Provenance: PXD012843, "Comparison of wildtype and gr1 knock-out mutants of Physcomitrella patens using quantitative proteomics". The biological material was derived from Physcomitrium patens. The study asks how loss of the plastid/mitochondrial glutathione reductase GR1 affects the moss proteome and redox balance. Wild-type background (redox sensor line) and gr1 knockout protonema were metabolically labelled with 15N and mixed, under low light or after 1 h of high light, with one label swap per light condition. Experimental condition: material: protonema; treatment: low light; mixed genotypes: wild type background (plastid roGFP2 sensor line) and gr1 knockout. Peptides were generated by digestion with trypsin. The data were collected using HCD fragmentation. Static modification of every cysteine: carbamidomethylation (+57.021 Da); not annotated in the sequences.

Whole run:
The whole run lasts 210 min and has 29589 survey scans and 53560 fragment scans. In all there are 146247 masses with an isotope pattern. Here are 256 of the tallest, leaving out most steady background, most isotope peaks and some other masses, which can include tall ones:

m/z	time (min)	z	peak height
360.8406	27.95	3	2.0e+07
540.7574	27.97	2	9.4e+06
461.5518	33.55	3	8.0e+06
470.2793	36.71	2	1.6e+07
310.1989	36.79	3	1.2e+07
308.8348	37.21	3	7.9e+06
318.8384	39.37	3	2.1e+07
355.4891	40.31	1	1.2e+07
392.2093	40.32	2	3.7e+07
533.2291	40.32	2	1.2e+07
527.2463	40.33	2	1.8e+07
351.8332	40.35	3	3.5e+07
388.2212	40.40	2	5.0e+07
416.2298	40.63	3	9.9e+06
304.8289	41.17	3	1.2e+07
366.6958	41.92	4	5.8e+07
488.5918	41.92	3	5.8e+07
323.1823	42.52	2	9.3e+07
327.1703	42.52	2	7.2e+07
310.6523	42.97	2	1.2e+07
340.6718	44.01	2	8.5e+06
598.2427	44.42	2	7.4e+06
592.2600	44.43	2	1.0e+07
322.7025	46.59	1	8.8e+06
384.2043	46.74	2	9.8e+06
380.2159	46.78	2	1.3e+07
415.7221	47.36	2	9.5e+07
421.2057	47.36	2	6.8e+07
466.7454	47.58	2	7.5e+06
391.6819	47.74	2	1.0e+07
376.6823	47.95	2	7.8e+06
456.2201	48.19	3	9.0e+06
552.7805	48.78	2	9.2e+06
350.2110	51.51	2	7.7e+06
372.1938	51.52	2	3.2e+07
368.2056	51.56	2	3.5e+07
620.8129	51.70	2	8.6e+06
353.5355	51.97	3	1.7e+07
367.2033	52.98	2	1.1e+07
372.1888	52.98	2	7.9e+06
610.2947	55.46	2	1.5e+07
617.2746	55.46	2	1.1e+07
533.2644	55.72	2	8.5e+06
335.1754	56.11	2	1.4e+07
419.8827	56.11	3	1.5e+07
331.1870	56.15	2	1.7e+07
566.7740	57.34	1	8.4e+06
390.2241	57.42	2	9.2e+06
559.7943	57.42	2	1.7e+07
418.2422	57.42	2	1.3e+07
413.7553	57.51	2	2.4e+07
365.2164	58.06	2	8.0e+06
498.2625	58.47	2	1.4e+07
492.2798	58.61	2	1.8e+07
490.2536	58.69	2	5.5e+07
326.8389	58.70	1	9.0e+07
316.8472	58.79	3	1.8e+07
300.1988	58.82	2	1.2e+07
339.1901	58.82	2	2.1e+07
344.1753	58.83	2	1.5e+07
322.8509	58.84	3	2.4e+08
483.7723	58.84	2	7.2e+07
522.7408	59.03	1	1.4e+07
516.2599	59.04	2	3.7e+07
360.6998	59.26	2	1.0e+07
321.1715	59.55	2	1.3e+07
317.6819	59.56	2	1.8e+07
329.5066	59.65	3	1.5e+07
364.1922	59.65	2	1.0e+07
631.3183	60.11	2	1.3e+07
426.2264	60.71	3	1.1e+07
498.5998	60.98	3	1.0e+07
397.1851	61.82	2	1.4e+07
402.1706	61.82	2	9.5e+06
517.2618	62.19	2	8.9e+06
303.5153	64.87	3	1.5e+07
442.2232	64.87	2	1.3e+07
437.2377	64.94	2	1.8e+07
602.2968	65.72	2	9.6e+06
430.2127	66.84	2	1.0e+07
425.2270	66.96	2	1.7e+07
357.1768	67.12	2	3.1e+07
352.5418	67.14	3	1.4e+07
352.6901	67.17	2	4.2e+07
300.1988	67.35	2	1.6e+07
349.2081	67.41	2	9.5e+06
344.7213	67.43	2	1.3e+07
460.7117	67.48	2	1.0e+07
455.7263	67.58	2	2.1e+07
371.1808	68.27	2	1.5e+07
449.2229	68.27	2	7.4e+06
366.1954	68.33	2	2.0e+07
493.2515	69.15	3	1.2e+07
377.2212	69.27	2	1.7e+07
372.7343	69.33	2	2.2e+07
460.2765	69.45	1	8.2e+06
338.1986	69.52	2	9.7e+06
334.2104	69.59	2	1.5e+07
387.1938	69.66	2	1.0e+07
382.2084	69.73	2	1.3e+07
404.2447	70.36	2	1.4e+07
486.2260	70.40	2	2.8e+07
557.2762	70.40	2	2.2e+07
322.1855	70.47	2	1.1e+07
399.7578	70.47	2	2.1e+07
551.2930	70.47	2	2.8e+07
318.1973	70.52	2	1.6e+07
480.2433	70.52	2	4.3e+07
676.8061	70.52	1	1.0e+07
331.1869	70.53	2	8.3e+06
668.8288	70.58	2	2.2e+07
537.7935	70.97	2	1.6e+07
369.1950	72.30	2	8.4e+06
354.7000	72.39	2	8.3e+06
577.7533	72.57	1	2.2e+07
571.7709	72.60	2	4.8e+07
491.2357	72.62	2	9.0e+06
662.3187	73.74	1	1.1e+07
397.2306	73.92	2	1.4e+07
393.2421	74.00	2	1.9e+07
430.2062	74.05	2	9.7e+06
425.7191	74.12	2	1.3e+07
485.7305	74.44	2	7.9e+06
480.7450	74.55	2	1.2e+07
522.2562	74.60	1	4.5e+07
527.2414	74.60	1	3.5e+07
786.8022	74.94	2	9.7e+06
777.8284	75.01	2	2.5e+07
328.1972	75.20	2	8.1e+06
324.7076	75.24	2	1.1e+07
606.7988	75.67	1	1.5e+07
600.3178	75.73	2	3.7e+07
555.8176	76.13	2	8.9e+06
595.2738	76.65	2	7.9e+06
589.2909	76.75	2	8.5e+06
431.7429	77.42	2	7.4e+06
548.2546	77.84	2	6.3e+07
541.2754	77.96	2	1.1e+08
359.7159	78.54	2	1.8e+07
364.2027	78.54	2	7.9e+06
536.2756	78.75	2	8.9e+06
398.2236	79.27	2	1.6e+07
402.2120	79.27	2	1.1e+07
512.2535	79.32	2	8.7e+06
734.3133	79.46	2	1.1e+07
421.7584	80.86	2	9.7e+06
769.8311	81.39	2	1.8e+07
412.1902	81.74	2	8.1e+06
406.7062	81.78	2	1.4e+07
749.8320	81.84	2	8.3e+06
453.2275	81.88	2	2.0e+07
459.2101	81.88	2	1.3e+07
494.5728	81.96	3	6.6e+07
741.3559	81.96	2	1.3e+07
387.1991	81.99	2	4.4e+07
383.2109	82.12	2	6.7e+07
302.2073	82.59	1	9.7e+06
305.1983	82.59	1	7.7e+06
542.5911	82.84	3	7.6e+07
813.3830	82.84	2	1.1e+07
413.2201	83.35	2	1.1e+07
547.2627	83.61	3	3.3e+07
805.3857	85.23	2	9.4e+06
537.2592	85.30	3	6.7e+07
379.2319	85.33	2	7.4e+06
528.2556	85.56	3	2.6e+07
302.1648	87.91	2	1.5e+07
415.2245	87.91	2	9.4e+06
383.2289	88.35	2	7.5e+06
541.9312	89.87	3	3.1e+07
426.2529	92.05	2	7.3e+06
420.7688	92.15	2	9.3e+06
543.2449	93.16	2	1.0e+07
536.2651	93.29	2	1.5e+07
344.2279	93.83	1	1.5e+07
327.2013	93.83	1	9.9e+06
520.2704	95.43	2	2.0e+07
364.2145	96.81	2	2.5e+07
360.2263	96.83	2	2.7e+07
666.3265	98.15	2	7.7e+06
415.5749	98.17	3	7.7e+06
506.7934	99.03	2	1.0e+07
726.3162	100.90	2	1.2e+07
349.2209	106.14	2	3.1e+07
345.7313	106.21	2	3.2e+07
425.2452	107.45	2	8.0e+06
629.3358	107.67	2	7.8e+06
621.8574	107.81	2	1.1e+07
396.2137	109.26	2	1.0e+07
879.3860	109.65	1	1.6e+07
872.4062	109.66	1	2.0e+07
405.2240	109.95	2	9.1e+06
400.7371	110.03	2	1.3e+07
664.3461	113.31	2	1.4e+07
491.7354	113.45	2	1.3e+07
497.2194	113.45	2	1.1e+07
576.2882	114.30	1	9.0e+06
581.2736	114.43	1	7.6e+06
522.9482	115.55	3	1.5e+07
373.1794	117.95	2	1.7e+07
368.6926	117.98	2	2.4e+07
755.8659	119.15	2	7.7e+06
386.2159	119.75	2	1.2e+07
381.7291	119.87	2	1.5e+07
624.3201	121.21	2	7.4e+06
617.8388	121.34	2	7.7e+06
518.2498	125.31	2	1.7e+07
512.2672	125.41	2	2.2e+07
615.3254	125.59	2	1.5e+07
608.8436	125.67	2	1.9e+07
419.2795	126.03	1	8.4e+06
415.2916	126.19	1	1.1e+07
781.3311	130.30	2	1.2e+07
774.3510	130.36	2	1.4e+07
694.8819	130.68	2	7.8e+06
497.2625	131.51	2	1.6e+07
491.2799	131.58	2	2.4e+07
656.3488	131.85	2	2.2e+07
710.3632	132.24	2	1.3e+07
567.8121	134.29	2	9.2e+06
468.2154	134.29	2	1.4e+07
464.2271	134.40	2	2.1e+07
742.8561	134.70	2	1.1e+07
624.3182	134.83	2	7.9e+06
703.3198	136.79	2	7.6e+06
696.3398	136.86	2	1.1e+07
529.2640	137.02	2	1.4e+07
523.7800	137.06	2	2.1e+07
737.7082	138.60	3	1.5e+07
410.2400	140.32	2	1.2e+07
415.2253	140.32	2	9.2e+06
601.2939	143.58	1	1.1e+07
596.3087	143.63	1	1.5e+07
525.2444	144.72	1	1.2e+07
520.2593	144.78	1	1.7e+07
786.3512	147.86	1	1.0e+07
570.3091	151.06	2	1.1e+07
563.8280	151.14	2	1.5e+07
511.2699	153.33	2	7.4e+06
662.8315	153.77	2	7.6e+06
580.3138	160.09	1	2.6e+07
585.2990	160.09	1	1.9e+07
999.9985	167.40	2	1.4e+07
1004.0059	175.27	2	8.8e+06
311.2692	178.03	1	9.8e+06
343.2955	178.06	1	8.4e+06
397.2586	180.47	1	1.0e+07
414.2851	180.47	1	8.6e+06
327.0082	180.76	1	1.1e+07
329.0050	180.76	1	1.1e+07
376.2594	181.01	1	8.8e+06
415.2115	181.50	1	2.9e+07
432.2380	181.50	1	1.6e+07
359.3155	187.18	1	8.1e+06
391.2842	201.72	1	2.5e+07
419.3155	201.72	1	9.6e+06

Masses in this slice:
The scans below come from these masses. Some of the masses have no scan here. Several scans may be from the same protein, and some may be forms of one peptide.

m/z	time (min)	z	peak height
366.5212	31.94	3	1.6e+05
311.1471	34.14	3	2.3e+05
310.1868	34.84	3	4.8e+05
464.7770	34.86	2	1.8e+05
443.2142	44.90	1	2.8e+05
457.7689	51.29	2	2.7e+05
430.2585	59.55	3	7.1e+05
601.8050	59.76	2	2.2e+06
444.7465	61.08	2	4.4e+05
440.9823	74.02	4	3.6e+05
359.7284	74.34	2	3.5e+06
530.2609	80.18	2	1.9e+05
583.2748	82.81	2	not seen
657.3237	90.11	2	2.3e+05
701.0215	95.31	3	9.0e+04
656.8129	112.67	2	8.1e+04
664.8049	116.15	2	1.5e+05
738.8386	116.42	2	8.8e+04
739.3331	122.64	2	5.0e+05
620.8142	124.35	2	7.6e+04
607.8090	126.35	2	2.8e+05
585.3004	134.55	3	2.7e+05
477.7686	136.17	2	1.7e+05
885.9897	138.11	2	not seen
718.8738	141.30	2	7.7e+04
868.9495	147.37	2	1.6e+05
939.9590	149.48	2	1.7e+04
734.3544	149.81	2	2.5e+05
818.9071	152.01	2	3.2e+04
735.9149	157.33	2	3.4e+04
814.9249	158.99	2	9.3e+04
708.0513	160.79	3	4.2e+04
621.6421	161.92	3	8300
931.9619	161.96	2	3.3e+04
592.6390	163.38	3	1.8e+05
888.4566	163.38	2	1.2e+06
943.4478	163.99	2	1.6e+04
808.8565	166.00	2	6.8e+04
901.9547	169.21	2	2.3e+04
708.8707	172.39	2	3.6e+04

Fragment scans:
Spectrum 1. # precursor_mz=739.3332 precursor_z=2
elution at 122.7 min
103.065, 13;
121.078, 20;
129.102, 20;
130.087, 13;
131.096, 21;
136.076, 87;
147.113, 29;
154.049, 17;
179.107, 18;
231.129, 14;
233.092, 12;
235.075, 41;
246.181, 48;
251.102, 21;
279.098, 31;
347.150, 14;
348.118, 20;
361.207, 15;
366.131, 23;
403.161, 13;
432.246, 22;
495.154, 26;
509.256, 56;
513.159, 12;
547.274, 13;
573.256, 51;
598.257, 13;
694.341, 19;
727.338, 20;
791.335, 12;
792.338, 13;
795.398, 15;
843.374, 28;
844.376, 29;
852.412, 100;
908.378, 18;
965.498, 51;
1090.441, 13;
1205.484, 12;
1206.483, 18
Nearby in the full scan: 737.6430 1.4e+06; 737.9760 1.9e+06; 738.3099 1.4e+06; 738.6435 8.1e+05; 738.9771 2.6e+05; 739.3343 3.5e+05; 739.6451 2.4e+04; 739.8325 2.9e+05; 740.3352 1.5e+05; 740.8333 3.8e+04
First choice: YDSM[Oxidation]LGTFDADVK
Probability correct: 0.99
Peaks accounted for: y1-H2O (129.102); y1-NH3 (130.087); imm(Y) (136.076); y1 (147.113); int SM[Oxidation] (235.075); y2 (246.181); a2 (251.102); b2 (279.098); b3-H2O (348.118); y3 (361.207); b3 (366.131); y4 (432.246); b4-H2O (495.154); b4 (513.159); y5 (547.274); y6 (694.341); y7 (795.398); y8 (852.412); y9 (965.498)

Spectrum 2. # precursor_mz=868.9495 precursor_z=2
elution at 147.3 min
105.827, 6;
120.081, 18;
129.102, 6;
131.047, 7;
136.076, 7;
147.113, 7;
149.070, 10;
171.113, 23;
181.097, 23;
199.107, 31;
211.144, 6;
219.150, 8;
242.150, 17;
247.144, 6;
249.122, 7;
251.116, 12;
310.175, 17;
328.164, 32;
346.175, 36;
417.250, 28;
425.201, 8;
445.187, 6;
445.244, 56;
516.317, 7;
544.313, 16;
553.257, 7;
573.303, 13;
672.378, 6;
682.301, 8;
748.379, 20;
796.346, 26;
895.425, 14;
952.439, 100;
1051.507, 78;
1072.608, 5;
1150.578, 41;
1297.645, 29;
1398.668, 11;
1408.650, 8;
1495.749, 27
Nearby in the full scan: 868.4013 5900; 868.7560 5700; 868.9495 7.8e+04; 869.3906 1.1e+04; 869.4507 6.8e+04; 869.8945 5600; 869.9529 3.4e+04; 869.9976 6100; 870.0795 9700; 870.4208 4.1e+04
First choice: GAIPTFVVGVNEQDYK
Probability correct: 0.99
Peaks accounted for: imm(F) (120.081); y1-H2O (129.102); imm(Y) (136.076); y1 (147.113); int PT-CO (171.113); int PT-H2O (181.097); int PT (199.107); int IP (211.144); int FV-CO (219.150); b3 (242.150); int FV (247.144); int TF (249.122); y2 (310.175); int PTF-H2O (328.164); int PTF (346.175); y3 (425.201); int PTFV (445.244); int PTFVV (544.313); y4 (553.257); y5 (682.301); y13^2 (748.379); y6 (796.346); y7 (895.425); y8 (952.439); y9 (1051.507); y10 (1150.578); y11 (1297.645); y12 (1398.668); y13 (1495.749)

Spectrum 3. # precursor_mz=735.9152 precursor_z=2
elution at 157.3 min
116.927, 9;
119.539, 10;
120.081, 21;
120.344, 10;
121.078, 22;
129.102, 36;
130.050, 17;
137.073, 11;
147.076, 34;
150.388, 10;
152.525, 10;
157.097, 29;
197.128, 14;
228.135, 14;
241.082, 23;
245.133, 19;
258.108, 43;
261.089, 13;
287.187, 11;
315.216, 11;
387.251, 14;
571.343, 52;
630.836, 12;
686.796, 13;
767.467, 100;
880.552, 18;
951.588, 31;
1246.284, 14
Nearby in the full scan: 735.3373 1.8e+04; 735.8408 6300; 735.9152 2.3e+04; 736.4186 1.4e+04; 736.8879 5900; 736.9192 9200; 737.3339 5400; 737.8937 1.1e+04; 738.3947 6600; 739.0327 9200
First choice: GVESFAIPVPVVEK
Probability correct: 0.90
Peaks accounted for: imm(F) (120.081); a2 (129.102); b2 (157.097); int PV (197.128); y5 (571.343); y7 (767.467); y8 (880.552); y9 (951.588)

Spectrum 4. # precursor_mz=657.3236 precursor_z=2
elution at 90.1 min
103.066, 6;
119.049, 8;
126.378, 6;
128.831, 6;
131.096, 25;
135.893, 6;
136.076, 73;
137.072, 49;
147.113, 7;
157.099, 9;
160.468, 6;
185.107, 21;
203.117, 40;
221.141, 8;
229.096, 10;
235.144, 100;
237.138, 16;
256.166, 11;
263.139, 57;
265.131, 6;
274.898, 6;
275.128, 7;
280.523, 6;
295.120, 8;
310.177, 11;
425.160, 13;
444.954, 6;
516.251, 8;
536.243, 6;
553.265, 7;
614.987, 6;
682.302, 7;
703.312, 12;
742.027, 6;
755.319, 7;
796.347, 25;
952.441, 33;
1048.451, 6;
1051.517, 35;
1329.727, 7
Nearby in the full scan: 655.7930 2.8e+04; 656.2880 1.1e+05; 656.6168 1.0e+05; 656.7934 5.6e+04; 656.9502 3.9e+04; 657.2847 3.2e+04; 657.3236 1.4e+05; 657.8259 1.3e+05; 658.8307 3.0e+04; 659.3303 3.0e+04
First choice: YVVGVNEQDYK
Probability correct: 0.99
Peaks accounted for: imm(Y) (136.076); y1 (147.113); int VG (157.099); a2 (235.144); int VVG (256.166); b2 (263.139); y2 (310.177); y4-NH3 (536.243); y4 (553.265); y5 (682.302); y6 (796.347); y8 (952.441); y9 (1051.517)

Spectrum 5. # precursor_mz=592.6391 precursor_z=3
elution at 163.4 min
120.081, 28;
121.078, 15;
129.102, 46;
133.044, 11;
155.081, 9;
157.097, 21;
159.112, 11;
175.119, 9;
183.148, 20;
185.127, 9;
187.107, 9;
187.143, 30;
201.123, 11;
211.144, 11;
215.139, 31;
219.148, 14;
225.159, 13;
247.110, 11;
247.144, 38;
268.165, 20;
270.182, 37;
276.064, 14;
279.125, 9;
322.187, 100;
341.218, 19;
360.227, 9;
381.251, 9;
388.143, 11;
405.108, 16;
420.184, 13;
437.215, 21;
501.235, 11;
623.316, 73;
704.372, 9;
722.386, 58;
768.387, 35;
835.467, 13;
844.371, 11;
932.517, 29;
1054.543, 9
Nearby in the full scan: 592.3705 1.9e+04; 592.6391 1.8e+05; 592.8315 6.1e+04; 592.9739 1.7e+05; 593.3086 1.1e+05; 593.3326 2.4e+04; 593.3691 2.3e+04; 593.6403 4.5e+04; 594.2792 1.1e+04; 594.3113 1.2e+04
First choice: GVLAVCDEPLVSVDFR
Probability correct: 0.99
Peaks accounted for: imm(F) (120.081); a2 (129.102); imm(C(cam)) (133.044); b2 (157.097); int VS-CO (159.112); y1 (175.119); int PL-CO (183.148); int LA (185.127); int VS (187.107); int PL (211.144); b3 (270.182); int CD (276.064); y2 (322.187); b4 (341.218); int CDE (405.108); y3-NH3 (420.184); y3 (437.215); y5 (623.316); y6-H2O (704.372); y6 (722.386); y7 (835.467); y8 (932.517)

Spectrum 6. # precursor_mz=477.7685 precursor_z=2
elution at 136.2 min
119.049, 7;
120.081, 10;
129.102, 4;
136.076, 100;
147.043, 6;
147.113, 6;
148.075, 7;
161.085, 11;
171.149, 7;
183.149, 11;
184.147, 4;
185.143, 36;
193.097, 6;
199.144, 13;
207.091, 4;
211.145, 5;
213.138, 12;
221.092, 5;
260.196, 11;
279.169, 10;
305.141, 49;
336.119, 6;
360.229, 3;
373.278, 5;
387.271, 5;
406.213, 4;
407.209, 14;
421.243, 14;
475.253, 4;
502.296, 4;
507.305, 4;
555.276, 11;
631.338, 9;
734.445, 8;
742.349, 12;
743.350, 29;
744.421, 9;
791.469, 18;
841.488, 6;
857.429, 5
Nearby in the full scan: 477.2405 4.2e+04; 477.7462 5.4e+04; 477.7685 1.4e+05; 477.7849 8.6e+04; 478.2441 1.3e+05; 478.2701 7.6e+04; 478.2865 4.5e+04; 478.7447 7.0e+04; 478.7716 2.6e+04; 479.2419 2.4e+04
First choice: YGDVFLLK
Probability correct: 0.99
Peaks accounted for: imm(F) (120.081); y1-H2O (129.102); imm(Y) (136.076); y1 (147.113); a2 (193.097); b2 (221.092); y2 (260.196); b3 (336.119); int VFL (360.229); y3 (373.278); int DVFL (475.253); y6 (734.445); y7 (791.469)

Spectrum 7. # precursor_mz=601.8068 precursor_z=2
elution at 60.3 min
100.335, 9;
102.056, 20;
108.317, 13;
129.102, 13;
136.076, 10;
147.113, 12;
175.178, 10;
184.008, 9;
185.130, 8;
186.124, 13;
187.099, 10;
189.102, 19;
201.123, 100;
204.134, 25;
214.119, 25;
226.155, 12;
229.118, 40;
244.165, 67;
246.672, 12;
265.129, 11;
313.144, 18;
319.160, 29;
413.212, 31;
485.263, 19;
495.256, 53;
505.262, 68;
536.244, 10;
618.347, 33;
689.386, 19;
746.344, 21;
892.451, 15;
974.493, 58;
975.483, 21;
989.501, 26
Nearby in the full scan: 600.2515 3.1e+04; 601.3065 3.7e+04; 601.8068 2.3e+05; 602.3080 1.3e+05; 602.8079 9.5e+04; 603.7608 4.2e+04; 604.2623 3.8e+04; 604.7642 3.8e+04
First choice: VEGNNAISVDGK
Probability correct: 0.99
Peaks accounted for: imm(E) (102.056); y1-H2O (129.102); y1 (147.113); int AI (185.130); y2-H2O (186.124); a2 (201.123); y2 (204.134); b2 (229.118); y3 (319.160); int NNAI (413.212); y5 (505.262); y6 (618.347); y7 (689.386); y10 (974.493)

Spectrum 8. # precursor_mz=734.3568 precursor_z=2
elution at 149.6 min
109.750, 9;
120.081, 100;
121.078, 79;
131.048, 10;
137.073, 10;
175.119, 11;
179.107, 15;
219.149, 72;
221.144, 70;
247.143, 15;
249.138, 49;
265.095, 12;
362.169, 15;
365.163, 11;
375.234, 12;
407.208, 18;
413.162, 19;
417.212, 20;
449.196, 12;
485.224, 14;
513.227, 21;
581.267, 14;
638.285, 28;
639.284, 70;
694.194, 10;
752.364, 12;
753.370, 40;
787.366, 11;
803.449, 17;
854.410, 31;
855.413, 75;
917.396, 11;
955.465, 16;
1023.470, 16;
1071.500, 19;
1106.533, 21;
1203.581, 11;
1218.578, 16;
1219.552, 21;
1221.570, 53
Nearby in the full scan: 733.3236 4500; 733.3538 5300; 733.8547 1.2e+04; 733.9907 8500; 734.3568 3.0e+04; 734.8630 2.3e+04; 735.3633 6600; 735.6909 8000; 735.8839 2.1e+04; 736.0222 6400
First choice: FVDTSDEWISLR
Probability correct: 0.90
Peaks accounted for: imm(F) (120.081); y1 (175.119); a2 (219.149); b2 (247.143); b3 (362.169); y3 (375.234); y6 (803.449); y9 (1106.533); y10-H2O (1203.581); y10 (1221.570)

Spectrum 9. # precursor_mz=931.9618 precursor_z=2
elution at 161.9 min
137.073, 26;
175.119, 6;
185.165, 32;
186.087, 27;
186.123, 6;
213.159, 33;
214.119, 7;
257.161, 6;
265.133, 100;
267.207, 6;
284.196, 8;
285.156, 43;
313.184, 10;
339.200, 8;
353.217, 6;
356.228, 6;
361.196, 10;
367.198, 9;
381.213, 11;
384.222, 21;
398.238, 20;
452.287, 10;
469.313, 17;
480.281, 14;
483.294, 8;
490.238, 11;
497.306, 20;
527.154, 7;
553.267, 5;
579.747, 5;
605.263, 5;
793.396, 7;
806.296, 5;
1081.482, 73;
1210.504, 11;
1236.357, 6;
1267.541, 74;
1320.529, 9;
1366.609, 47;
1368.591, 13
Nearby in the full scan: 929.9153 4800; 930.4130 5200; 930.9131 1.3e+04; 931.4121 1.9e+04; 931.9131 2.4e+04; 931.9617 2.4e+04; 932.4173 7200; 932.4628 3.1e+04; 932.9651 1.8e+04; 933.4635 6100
First choice: IVANVVGEPTMFDEWR
Probability correct: 0.99
Peaks accounted for: y1 (175.119); a2 (185.165); int AN (186.087); int NV-CO (186.123); b2 (213.159); int NV (214.119); b3 (284.196); int VAN (285.156); int NVV (313.184); y2 (361.196); b4-NH3 (381.213); int VANV (384.222); b4 (398.238); a5 (469.313); b5-NH3 (480.281); y3 (490.238); b5 (497.306); y4 (605.263); y8 (1081.482); y9 (1210.504); y10 (1267.541); y11 (1366.609)

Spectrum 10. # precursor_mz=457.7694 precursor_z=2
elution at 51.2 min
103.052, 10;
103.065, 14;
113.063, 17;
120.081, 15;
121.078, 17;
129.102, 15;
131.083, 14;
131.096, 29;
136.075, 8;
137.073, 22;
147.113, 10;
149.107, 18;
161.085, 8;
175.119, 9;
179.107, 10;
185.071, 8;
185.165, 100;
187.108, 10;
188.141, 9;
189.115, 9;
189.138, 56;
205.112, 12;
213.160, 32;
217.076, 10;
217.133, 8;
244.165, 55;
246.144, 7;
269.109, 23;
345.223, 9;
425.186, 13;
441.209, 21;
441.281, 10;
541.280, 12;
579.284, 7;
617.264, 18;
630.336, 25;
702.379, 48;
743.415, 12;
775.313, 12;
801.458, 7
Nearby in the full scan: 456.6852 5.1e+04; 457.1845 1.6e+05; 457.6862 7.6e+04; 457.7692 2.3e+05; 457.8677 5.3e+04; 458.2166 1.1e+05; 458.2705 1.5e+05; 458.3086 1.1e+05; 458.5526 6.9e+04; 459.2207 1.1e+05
First choice: LVGSGSAVPK
Probability correct: 0.90
Peaks accounted for: y1-H2O (129.102); y1 (147.113); a2 (185.165); b2 (213.160); y2 (244.165); y8 (702.379)

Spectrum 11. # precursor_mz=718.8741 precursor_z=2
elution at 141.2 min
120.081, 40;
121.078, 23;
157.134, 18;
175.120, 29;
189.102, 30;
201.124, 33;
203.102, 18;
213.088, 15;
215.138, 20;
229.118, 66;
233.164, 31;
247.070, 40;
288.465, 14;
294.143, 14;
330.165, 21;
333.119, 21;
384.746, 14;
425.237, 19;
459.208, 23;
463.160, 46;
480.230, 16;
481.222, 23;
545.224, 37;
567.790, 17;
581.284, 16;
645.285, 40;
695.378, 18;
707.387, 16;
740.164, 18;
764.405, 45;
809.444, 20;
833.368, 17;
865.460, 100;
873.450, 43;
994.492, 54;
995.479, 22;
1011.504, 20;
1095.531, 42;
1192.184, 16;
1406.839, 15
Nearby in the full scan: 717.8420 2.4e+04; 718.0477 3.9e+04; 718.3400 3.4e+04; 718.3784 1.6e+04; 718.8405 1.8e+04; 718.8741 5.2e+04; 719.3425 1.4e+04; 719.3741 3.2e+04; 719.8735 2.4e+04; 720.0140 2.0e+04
First choice: IDLTETGGQFSLR
Probability correct: 0.99
Peaks accounted for: imm(F) (120.081); y1 (175.120); a2 (201.124); b2 (229.118); int DLT (330.165); b4-H2O (425.237); int DLTE (459.208); y6 (707.387); y7 (764.405); y8 (865.460); y9 (994.492); y10 (1095.531)

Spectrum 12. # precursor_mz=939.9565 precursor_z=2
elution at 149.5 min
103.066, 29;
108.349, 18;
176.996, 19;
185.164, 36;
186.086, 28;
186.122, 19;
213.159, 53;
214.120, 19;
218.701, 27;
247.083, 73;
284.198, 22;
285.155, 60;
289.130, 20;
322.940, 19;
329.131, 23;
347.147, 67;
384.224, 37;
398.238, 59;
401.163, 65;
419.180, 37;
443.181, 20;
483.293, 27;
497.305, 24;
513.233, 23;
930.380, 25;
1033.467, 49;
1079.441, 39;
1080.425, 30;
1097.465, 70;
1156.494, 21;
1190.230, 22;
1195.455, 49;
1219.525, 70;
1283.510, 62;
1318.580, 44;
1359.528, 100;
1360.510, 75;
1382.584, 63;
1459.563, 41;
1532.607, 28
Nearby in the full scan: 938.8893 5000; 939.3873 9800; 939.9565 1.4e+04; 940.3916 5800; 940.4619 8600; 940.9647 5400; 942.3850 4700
Relative to scan 9, this peptide measures about 15.99 Da heavier. The peaks in common include that scan's b2, b3, b4 and b5. Moved by the same mass: that scan's y8 to 1097.465, y11 to 1382.584.
First choice: IVANVVGEPTM[Oxidation]FDEWR
Probability correct: 0.90
Peaks accounted for: a2 (185.164); b2 (213.159); b3 (284.198); int VAN (285.155); int VANV (384.224); b4 (398.238); b5 (497.305); y8-CH4SO (1033.467); y8 (1097.465); y10-CH4SO (1219.525); y11 (1382.584)

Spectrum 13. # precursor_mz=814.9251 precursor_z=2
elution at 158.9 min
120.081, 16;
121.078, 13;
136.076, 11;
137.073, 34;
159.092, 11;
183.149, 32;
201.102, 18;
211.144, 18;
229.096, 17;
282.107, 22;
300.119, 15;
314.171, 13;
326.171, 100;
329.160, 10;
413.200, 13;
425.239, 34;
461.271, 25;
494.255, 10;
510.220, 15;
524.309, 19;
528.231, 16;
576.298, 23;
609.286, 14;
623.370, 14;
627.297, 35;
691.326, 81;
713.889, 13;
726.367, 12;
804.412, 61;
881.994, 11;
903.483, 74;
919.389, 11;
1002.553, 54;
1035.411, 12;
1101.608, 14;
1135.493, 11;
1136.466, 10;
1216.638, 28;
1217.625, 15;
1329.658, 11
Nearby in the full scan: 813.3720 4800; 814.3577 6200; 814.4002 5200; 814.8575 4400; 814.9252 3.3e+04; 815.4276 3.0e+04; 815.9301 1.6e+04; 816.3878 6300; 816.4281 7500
First choice: DSPLDVVVIN[Deamidated]DTGGVK
Probability correct: 0.99
Peaks accounted for: int PL-CO (183.149); int PL (211.144); b3-H2O (282.107); b3 (300.119); int DVV (314.171); int PLD (326.171); b4 (413.200); int PLDV (425.239); y5 (461.271); b5-H2O (510.220); int PLDVV (524.309); b5 (528.231); y6 (576.298); b6-H2O (609.286); b6 (627.297); y7 (691.326); y14^2 (713.889); b7 (726.367); y8 (804.412); y9 (903.483); y10 (1002.553); y11 (1101.608); y12 (1216.638)

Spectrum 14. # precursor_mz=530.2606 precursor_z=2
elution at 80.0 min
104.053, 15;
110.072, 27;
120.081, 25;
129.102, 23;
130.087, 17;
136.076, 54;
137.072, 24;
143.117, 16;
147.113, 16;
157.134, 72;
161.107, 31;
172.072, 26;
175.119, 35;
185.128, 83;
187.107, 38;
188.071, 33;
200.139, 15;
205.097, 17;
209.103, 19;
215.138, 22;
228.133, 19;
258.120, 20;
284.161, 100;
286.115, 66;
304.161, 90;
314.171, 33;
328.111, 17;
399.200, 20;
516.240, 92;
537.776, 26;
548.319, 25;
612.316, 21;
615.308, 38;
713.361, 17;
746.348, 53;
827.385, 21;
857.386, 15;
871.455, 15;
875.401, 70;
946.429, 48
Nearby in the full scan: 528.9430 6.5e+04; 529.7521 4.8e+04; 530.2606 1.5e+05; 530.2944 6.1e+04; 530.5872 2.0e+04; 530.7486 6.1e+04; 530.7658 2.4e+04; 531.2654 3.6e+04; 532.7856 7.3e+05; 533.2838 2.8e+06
First choice: IAEMVPDER
Probability correct: 0.99
Peaks accounted for: imm(M) (104.053); a2 (157.134); y1 (175.119); b2 (185.128); y2 (304.161); b3 (314.171); y4 (516.240); y5 (615.308); y6 (746.348); y7-H2O (857.386); y8 (946.429)

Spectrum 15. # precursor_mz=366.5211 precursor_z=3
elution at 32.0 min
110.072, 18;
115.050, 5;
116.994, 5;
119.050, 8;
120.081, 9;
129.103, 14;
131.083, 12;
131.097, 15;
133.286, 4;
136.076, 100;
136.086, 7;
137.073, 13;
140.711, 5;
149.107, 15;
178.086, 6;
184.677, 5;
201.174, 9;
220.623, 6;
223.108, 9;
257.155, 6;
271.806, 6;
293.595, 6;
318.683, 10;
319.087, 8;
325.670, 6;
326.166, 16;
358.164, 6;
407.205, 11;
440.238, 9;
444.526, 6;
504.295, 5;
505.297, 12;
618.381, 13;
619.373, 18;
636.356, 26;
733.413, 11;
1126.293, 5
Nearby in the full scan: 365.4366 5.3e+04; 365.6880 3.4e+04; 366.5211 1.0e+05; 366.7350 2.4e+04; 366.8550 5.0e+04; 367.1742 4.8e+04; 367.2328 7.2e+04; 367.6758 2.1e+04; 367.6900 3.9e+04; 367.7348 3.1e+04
First choice: YSNPPVHGAR
Probability correct: 0.50
Peaks accounted for: imm(H) (110.072); imm(Y) (136.076); y4^2 (220.623); a2 (223.108); y6^2 (318.683); y4 (440.238); y6 (636.356); y7 (733.413)

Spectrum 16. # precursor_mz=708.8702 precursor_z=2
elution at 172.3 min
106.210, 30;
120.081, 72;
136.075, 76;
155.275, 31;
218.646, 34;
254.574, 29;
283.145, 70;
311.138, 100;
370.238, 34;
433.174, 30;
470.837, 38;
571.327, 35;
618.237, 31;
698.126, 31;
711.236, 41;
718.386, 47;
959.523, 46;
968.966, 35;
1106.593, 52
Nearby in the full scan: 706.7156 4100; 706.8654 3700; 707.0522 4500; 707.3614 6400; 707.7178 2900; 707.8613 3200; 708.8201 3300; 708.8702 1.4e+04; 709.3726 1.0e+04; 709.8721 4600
First choice: YFFLQFPVAER
Probability correct: 0.90
Peaks accounted for: imm(F) (120.081); imm(Y) (136.075); a2 (283.145); b2 (311.138); y5 (571.327); y6 (718.386); y8 (959.523); y9 (1106.593)

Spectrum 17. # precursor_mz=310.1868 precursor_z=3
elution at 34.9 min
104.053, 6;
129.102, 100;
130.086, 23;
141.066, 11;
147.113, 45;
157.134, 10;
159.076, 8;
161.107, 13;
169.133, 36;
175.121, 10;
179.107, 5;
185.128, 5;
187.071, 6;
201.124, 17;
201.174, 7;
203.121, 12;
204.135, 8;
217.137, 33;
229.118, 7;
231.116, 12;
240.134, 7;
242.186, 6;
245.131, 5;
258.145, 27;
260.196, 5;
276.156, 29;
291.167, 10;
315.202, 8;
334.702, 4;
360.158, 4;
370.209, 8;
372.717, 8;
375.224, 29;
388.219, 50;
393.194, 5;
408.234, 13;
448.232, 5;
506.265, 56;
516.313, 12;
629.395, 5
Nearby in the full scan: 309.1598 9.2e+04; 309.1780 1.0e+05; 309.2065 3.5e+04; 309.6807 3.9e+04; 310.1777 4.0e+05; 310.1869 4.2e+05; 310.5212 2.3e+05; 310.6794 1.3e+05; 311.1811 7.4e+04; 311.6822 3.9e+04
First choice: IADLIQQK
Probability correct: 0.99
Peaks accounted for: y1-H2O (129.102); y1-NH3 (130.086); y1 (147.113); a2 (157.134); b2 (185.128); y2-NH3 (258.145); y5^2 (315.202); int IQQ (370.209); y6^2 (372.717); y7^2 (408.234); y4 (516.313); y5 (629.395)

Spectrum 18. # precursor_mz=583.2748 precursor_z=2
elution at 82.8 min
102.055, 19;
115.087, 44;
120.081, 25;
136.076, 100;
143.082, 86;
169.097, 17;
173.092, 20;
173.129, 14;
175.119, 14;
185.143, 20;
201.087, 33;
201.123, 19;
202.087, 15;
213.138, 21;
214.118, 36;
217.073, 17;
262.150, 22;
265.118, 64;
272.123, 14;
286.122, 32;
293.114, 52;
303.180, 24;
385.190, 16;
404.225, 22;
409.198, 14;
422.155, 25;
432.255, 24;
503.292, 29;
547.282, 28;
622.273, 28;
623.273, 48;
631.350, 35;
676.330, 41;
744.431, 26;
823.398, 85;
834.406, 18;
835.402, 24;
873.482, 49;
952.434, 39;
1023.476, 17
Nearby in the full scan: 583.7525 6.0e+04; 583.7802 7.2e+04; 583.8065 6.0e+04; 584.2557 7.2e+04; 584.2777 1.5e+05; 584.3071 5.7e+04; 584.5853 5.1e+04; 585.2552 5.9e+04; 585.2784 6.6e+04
First choice: AAAEFEDAVSR
Probability correct: 0.90
Peaks accounted for: imm(E) (102.055); a2 (115.087); imm(F) (120.081); b2 (143.082); y1 (175.119); b3 (214.118); y2 (262.150); int AAE (272.123); y4 (432.255); y5 (547.282); y6 (676.330); y7 (823.398); y8 (952.434); y9 (1023.476)
Apparently also in the isolation window: YEELQVTAGR, charge 2, m/z 583.30; its peaks: b2 (293.114); y3 (303.180); y4 (404.225); b3 (422.155); y5 (503.292); y6 (631.350); y7 (744.431); y8 (873.482)

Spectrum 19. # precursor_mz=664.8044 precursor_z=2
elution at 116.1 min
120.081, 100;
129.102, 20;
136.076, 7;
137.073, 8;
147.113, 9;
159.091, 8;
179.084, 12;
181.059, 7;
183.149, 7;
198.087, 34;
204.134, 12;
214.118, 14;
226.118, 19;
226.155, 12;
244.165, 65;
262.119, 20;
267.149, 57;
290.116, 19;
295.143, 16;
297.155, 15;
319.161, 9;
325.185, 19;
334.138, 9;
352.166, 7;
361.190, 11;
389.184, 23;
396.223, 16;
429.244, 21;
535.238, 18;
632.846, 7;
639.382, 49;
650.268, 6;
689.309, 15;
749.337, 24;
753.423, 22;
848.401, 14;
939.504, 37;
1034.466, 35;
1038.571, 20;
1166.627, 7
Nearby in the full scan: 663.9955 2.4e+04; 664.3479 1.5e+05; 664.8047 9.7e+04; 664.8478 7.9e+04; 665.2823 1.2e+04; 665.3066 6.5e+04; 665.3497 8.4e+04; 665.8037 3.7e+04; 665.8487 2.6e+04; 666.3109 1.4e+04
First choice: FFGEVVDSEDGK
Probability correct: 0.99
Peaks accounted for: imm(F) (120.081); y1-H2O (129.102); y1 (147.113); y2 (204.134); a2 (267.149); b2 (295.143); y3 (319.161); int FGE (334.138); b3 (352.166); y5 (535.238); y6 (650.268); y7 (749.337); y8 (848.401); y10 (1034.466)

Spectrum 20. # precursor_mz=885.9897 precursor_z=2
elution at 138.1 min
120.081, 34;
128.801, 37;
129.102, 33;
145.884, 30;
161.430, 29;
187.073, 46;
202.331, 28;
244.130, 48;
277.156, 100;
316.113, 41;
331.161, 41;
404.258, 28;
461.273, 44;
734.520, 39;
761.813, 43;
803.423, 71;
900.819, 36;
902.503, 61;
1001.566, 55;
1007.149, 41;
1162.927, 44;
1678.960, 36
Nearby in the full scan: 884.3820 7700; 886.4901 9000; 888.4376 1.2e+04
First choice: KDSPLDIVVINDTGGVK selected as M+1
Probability correct: 0.90
Peaks accounted for: y1-H2O (129.102); b2 (244.130); b3 (331.161); y5 (461.273); y8 (803.423); y9 (902.503); y10 (1001.566)

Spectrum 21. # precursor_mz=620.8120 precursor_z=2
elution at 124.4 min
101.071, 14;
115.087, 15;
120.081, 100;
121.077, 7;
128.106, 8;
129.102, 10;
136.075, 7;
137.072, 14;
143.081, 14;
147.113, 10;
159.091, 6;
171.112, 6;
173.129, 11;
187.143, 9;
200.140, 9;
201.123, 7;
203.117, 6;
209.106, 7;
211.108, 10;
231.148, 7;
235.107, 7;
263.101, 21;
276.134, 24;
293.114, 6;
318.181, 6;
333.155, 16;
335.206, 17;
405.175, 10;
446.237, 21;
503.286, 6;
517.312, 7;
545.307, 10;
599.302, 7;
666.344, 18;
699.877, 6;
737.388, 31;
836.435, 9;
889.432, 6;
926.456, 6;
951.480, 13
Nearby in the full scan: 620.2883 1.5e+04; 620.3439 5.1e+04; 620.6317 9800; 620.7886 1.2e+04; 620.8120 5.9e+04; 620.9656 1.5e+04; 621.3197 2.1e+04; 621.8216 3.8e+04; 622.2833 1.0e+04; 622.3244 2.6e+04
First choice: AAFDVAYENIK
Probability correct: 0.99
Peaks accounted for: a2 (115.087); imm(F) (120.081); y1-H2O (129.102); imm(Y) (136.075); b2 (143.081); y1 (147.113); int VA (171.112); int AY (235.107); int FD (263.101); int YE (293.114); b4 (405.175); y4 (503.286); y5 (666.344); y6 (737.388); y7 (836.435); y8 (951.480)

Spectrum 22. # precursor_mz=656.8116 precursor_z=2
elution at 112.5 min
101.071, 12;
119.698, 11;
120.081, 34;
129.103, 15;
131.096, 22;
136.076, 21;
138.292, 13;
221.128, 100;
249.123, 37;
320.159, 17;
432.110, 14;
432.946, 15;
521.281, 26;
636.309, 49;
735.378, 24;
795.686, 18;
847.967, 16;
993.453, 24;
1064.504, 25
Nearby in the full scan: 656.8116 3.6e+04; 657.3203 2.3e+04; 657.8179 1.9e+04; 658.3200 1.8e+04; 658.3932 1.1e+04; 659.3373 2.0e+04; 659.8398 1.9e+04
First choice: TFAEEVN[Deamidated]QAFR
Probability correct: 0.98
Peaks accounted for: imm(Q) (101.071); imm(F) (120.081); a2 (221.128); b2 (249.123); b3 (320.159); y4 (521.281); y5 (636.309); y6 (735.378); y8 (993.453); y9 (1064.504)

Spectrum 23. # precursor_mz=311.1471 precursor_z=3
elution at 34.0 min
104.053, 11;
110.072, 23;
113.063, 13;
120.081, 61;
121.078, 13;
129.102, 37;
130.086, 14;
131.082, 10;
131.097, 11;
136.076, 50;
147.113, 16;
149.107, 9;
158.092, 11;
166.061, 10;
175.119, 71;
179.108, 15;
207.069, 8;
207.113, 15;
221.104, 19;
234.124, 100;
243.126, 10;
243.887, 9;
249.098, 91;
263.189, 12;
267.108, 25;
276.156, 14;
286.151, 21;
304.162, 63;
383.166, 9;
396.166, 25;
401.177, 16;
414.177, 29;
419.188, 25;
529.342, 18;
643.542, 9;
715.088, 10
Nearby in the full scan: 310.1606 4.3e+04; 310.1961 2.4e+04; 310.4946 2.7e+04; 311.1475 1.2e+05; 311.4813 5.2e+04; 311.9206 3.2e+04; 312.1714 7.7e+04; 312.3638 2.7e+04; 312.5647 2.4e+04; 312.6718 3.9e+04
First choice: EHFVDER
Probability correct: 0.85
Peaks accounted for: imm(H) (110.072); imm(F) (120.081); y1-NH3 (158.092); y1 (175.119); b2-H2O (249.098); b2 (267.108); y2-H2O (286.151); y2 (304.162); b3-H2O (396.166); y3-H2O (401.177); b3 (414.177); y3 (419.188)

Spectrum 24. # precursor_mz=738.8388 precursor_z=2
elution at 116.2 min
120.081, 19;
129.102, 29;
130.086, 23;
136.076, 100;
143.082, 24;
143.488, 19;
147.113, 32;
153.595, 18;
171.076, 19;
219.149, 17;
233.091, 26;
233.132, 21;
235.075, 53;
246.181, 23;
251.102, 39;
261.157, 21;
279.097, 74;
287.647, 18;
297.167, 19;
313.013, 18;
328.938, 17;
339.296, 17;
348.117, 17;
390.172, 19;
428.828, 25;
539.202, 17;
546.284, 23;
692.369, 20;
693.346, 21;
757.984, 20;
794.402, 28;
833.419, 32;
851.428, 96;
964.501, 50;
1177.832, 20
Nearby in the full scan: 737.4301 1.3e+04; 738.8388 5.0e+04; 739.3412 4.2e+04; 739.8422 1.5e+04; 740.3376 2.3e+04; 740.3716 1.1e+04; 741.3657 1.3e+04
First choice: YDSM[Oxidation]LGTFNADVK
Probability correct: 0.99
Peaks accounted for: imm(F) (120.081); y1-H2O (129.102); y1-NH3 (130.086); imm(Y) (136.076); y1 (147.113); int SM[Oxidation] (235.075); y2 (246.181); a2 (251.102); b2 (279.097); b3-H2O (348.117); y5 (546.284); y6 (693.346); y7 (794.402); y8-H2O (833.419); y8 (851.428); y9 (964.501)

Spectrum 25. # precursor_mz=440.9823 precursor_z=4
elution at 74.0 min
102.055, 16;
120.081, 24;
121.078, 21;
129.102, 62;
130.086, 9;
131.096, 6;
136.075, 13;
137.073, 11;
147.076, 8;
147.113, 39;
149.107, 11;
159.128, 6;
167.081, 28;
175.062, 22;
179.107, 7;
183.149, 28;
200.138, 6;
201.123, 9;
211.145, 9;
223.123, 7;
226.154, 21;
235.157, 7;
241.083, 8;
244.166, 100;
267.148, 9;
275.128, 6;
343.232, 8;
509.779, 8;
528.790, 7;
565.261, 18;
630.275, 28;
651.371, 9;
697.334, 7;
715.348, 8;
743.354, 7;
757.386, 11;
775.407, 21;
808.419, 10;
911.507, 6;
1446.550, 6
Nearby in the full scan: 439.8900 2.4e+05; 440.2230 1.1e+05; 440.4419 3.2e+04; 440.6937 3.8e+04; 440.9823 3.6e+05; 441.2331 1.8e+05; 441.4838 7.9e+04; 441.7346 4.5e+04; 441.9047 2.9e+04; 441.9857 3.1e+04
First choice: AKEEGDLPLTGYKDPK
Probability correct: 0.90
Peaks accounted for: imm(E) (102.055); y1-H2O (129.102); y1-NH3 (130.086); imm(Y) (136.075); y1 (147.113); b2 (200.138); y2-H2O (226.154); y2 (244.166); y9^2 (509.779); b6 (630.275); b7 (743.354); y7 (808.419)

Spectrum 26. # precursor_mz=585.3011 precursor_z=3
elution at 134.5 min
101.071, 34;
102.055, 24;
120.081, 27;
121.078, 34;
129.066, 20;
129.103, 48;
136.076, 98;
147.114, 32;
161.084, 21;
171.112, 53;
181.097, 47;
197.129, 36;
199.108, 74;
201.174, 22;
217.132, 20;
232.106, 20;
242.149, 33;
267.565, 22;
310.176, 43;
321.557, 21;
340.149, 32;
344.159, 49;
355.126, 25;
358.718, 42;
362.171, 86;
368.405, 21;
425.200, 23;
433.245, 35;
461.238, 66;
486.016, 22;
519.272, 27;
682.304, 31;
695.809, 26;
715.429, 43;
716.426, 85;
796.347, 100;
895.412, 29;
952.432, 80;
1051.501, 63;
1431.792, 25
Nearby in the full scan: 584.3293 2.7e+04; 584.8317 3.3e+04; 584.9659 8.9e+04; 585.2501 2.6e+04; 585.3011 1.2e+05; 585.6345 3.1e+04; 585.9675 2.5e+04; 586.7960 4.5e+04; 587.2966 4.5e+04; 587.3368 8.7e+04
First choice: GAIPTYVVGVNEQDYK selected as M+1
Probability correct: 0.99
Peaks accounted for: a2 (101.071); imm(E) (102.055); b2 (129.066); y1-H2O (129.103); imm(Y) (136.076); y1 (147.114); b3 (242.149); y2 (310.176); int PTY-H2O (344.159); int PTY (362.171); y3 (425.200); int PTYV (461.238); y5 (682.304); y6 (796.347); y7 (895.412); y8 (952.432); y9 (1051.501)

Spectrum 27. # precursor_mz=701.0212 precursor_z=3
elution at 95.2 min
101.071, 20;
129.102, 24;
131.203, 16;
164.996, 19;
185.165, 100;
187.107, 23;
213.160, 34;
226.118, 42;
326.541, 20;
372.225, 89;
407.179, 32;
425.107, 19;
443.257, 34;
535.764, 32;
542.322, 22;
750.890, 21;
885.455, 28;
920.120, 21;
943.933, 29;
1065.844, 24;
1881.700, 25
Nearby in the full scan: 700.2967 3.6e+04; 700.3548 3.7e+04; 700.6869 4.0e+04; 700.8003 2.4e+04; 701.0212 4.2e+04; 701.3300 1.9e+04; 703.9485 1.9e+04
First choice: VIEEEKEEEVDVEVAPQK selected as M+2
Probability correct: 0.90
Peaks accounted for: imm(Q) (101.071); y1-H2O (129.102); a2 (185.165); b2 (213.160); int PQ (226.118); y3 (372.225); y4 (443.257); y5 (542.322); y8 (885.455); y16^2 (943.933)

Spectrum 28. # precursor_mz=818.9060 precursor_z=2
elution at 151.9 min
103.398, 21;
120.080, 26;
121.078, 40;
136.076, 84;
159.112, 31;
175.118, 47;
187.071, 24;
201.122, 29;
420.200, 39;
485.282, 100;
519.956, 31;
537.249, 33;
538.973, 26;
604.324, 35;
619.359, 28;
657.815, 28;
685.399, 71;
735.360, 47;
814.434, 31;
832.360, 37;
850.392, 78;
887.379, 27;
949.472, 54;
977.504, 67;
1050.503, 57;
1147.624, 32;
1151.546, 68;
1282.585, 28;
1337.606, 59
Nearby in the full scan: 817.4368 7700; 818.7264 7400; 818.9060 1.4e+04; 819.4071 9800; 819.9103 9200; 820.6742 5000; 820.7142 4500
First choice: VSLGETTVDMAIGGMR
Probability correct: 0.99
Peaks accounted for: a2 (159.112); y1 (175.118); int GE (187.071); int SL (201.122); y4 (420.200); y6 (604.324); y7 (735.360); y8 (850.392); y9 (949.472); y10 (1050.503); y11 (1151.546); y13 (1337.606)

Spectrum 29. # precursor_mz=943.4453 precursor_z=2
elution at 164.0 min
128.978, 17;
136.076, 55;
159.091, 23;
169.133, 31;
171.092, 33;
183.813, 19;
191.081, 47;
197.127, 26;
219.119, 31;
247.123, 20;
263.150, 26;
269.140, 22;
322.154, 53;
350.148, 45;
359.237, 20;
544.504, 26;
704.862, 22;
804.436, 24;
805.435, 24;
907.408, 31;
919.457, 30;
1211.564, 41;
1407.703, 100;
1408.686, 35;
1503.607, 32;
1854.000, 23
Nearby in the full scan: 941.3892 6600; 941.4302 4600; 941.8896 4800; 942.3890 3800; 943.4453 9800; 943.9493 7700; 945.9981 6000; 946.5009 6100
First choice: YWEPVYEDSMNLIAR
Probability correct: 0.90
Peaks accounted for: imm(Y) (136.076); imm(W) (159.091); int PV-CO (169.133); int PV (197.127); a2 (322.154); b2 (350.148); y3 (359.237); y7 (804.436); y7 13C (805.435); y8 (919.457); y10 (1211.564)

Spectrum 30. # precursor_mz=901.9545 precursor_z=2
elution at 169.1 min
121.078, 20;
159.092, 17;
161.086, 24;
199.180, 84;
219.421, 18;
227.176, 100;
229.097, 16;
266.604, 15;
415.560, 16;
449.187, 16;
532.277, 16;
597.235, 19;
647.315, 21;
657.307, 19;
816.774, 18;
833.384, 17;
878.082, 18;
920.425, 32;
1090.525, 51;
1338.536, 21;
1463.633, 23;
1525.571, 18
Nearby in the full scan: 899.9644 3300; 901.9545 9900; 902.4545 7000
First choice: ILIDEEGLSWDQAWK
Probability correct: 0.90
Peaks accounted for: imm(W) (159.092); a2 (199.180); b2 (227.176); y5 (647.315); y6 (833.384); y7 (920.425); y9 (1090.525); y12 (1463.633)

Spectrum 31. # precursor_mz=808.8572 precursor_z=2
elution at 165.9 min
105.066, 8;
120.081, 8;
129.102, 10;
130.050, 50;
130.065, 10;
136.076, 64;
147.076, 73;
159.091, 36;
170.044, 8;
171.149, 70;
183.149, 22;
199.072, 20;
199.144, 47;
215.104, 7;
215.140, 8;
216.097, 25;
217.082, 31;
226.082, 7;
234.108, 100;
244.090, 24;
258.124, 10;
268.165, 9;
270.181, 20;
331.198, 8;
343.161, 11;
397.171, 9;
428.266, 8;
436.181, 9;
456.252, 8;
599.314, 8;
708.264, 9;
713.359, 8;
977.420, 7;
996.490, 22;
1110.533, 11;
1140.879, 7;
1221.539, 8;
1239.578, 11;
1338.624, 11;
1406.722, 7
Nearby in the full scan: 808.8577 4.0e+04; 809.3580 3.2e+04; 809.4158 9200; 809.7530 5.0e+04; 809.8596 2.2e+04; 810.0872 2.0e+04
First choice: VVAWYDNEWGYSQ
Probability correct: 0.99
Peaks accounted for: y1-NH3 (130.050); imm(Y) (136.076); y1 (147.076); imm(W) (159.091); a2 (171.149); b2 (199.144); y2-H2O (216.097); y2-NH3 (217.082); int NE-H2O (226.082); y2 (234.108); int NE (244.090); int AW (258.124); b3 (270.181); y3 (397.171); y4-H2O (436.181)

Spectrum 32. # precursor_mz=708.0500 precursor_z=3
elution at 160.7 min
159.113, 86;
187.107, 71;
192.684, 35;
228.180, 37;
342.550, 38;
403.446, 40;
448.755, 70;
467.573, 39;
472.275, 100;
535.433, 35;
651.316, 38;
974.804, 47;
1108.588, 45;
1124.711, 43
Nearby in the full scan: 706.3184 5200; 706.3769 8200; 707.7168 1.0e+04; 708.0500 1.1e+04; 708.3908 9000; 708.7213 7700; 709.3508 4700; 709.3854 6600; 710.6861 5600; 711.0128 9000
First choice: SVIDKIEDLPDPVLDPEVK selected as M+1
Probability correct: 0.60
Peaks accounted for: a2 (159.113); b2 (187.107); y8^2 (448.755); y4 (472.275); y10 (1108.588)

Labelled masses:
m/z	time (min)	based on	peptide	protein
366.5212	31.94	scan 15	YSNPPVHGAR (only a guess)	Aspartate aminotransferase (A0A2K1L8V8), if the peptide is right
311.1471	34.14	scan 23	EHFVDER	trans-cinnamate 4-monooxygenase (A0A2K1KPH8)
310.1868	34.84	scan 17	IADLIQQK	Aspartate aminotransferase (A0A2K1L8V8)
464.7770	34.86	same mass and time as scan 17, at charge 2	IADLIQQK	Aspartate aminotransferase (A0A2K1L8V8)
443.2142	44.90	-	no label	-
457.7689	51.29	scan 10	LVGSGSAVPK	Beta-ketoacyl-[acyl-carrier-protein] synthase III N-terminal domain-containing protein (A0A7I4A6U4)
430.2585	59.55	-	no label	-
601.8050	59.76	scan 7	VEGNNAISVDGK	a variant or close relative of Glyceraldehyde-3-phosphate dehydrogenase (A0A7I4E4T6)
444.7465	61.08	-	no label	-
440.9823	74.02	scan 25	AKEEGDLPLTGYKDPK	6-phosphogluconate dehydrogenase, decarboxylating (A9SWZ7)
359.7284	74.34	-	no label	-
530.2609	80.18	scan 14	IAEMVPDER	Citrate synthase (A9RZ27)
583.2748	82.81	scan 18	AAAEFEDAVSR	Transaldolase (A0A2K1IH05)
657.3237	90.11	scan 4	YVVGVNEQDYK	Glyceraldehyde-3-phosphate dehydrogenase (A0A7I4E4T6)
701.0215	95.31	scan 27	VIEEEKEEEVDVEVAPQK selected as M+2	Alpha-1,4 glucan phosphorylase (A0A2K1KH00)
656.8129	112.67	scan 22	TFAEEVN[Deamidated]QAFR	Glyceraldehyde-3-phosphate dehydrogenase (A0A7I4E4T6)
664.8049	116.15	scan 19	FFGEVVDSEDGK	Alpha-1,4 glucan phosphorylase (A0A2K1KH00)
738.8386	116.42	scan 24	YDSM[Oxidation]LGTFNADVK	Glyceraldehyde-3-phosphate dehydrogenase (A0A7I4E4T6)
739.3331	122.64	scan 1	YDSM[Oxidation]LGTFDADVK	Glyceraldehyde-3-phosphate dehydrogenase (A0A7I4E4T6) (or a close relative)
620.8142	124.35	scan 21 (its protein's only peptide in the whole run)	AAFDVAYENIK	histidinol dehydrogenase (A0A7I4FI33) (rests on one peptide)
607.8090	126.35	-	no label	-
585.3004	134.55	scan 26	GAIPTYVVGVNEQDYK selected as M+1	Glyceraldehyde-3-phosphate dehydrogenase (A0A7I4E4T6)
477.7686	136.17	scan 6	YGDVFLLK	trans-cinnamate 4-monooxygenase (A0A2K1KPH8)
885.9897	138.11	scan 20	KDSPLDIVVINDTGGVK selected as M+1	a variant or close relative of Glyceraldehyde-3-phosphate dehydrogenase (A0A7I4E4T6)
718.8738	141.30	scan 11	IDLTETGGQFSLR	trans-cinnamate 4-monooxygenase (A0A2K1KPH8)
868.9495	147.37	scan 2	GAIPTFVVGVNEQDYK	a variant or close relative of Glyceraldehyde-3-phosphate dehydrogenase (A0A7I4E4T6)
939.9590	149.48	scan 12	IVANVVGEPTM[Oxidation]FDEWR	Aspartate aminotransferase (A0A2K1L8V8)
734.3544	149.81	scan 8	FVDTSDEWISLR	a variant or close relative of Beta-ketoacyl-[acyl-carrier-protein] synthase III N-terminal domain-containing protein (A0A7I4A6U4)
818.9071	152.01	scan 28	VSLGETTVDMAIGGMR	Citrate synthase (A9RZ27)
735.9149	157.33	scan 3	GVESFAIPVPVVEK	Transaldolase (A0A2K1IH05)
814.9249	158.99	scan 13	DSPLDVVVIN[Deamidated]DTGGVK	Glyceraldehyde-3-phosphate dehydrogenase (A0A7I4E4T6)
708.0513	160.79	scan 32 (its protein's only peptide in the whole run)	SVIDKIEDLPDPVLDPEVK selected as M+1 (uncertain)	histidinol dehydrogenase (A0A7I4FI33), if the peptide is right (rests on one peptide)
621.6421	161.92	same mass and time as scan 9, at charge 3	IVANVVGEPTMFDEWR	Aspartate aminotransferase (A0A2K1L8V8)
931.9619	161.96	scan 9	IVANVVGEPTMFDEWR	Aspartate aminotransferase (A0A2K1L8V8)
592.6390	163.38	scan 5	GVLAVCDEPLVSVDFR	Glyceraldehyde-3-phosphate dehydrogenase (A0A7I4E4T6)
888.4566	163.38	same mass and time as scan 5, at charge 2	GVLAVCDEPLVSVDFR	Glyceraldehyde-3-phosphate dehydrogenase (A0A7I4E4T6)
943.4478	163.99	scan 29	YWEPVYEDSMNLIAR	Citrate synthase (A9RZ27)
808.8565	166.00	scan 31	VVAWYDNEWGYSQ	Glyceraldehyde-3-phosphate dehydrogenase (A0A7I4E4T6)
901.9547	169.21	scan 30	ILIDEEGLSWDQAWK	Alpha-1,4 glucan phosphorylase (A0A2K1KH00)
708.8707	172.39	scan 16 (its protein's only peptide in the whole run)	YFFLQFPVAER	Protein TIC 20 (A0A2K1JLE8) (rests on one peptide)

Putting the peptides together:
- Scans 1, 2, 4, 5, 7, 13, 20, 22, 24, 26 and 31: 11 peptides of Glyceraldehyde-3-phosphate dehydrogenase (LOC112284729, A0A7I4E4T6) or of its close relatives.
- Scans 3 and 18: 2 peptides of Transaldolase (LOC112276454, A0A2K1IH05). These scans cover residues 261-274 and 284-294 of its 304 residues.
- Scans 6, 11 and 23: 3 peptides of trans-cinnamate 4-monooxygenase (LOC112281483, A0A2K1KPH8). These scans cover residues 77-84, 267-273 and 491-503 of its 517 residues.
- Scans 8 and 10: 2 peptides of Beta-ketoacyl-[acyl-carrier-protein] synthase III N-terminal domain-containing protein (LOC112288972, A0A7I4A6U4) or of its close relatives.
- Scans 9, 12 and 17: 2 peptides of Aspartate aminotransferase (LOC112289009, A0A2K1L8V8). These scans cover residues 260-267 and 357-372 of its 465 residues. Scan 15 may belong here too.
- Scans 14, 28 and 29: 3 peptides of Citrate synthase (LOC112290662, A9RZ27). These scans cover residues 39-47, 60-75 and 196-210 of its 470 residues.
- Scans 19, 27 and 30: 3 peptides of Alpha-1,4 glucan phosphorylase (LOC112283656, A0A2K1KH00). These scans cover residues 270-281, 417-431 and 565-582 of its 987 residues.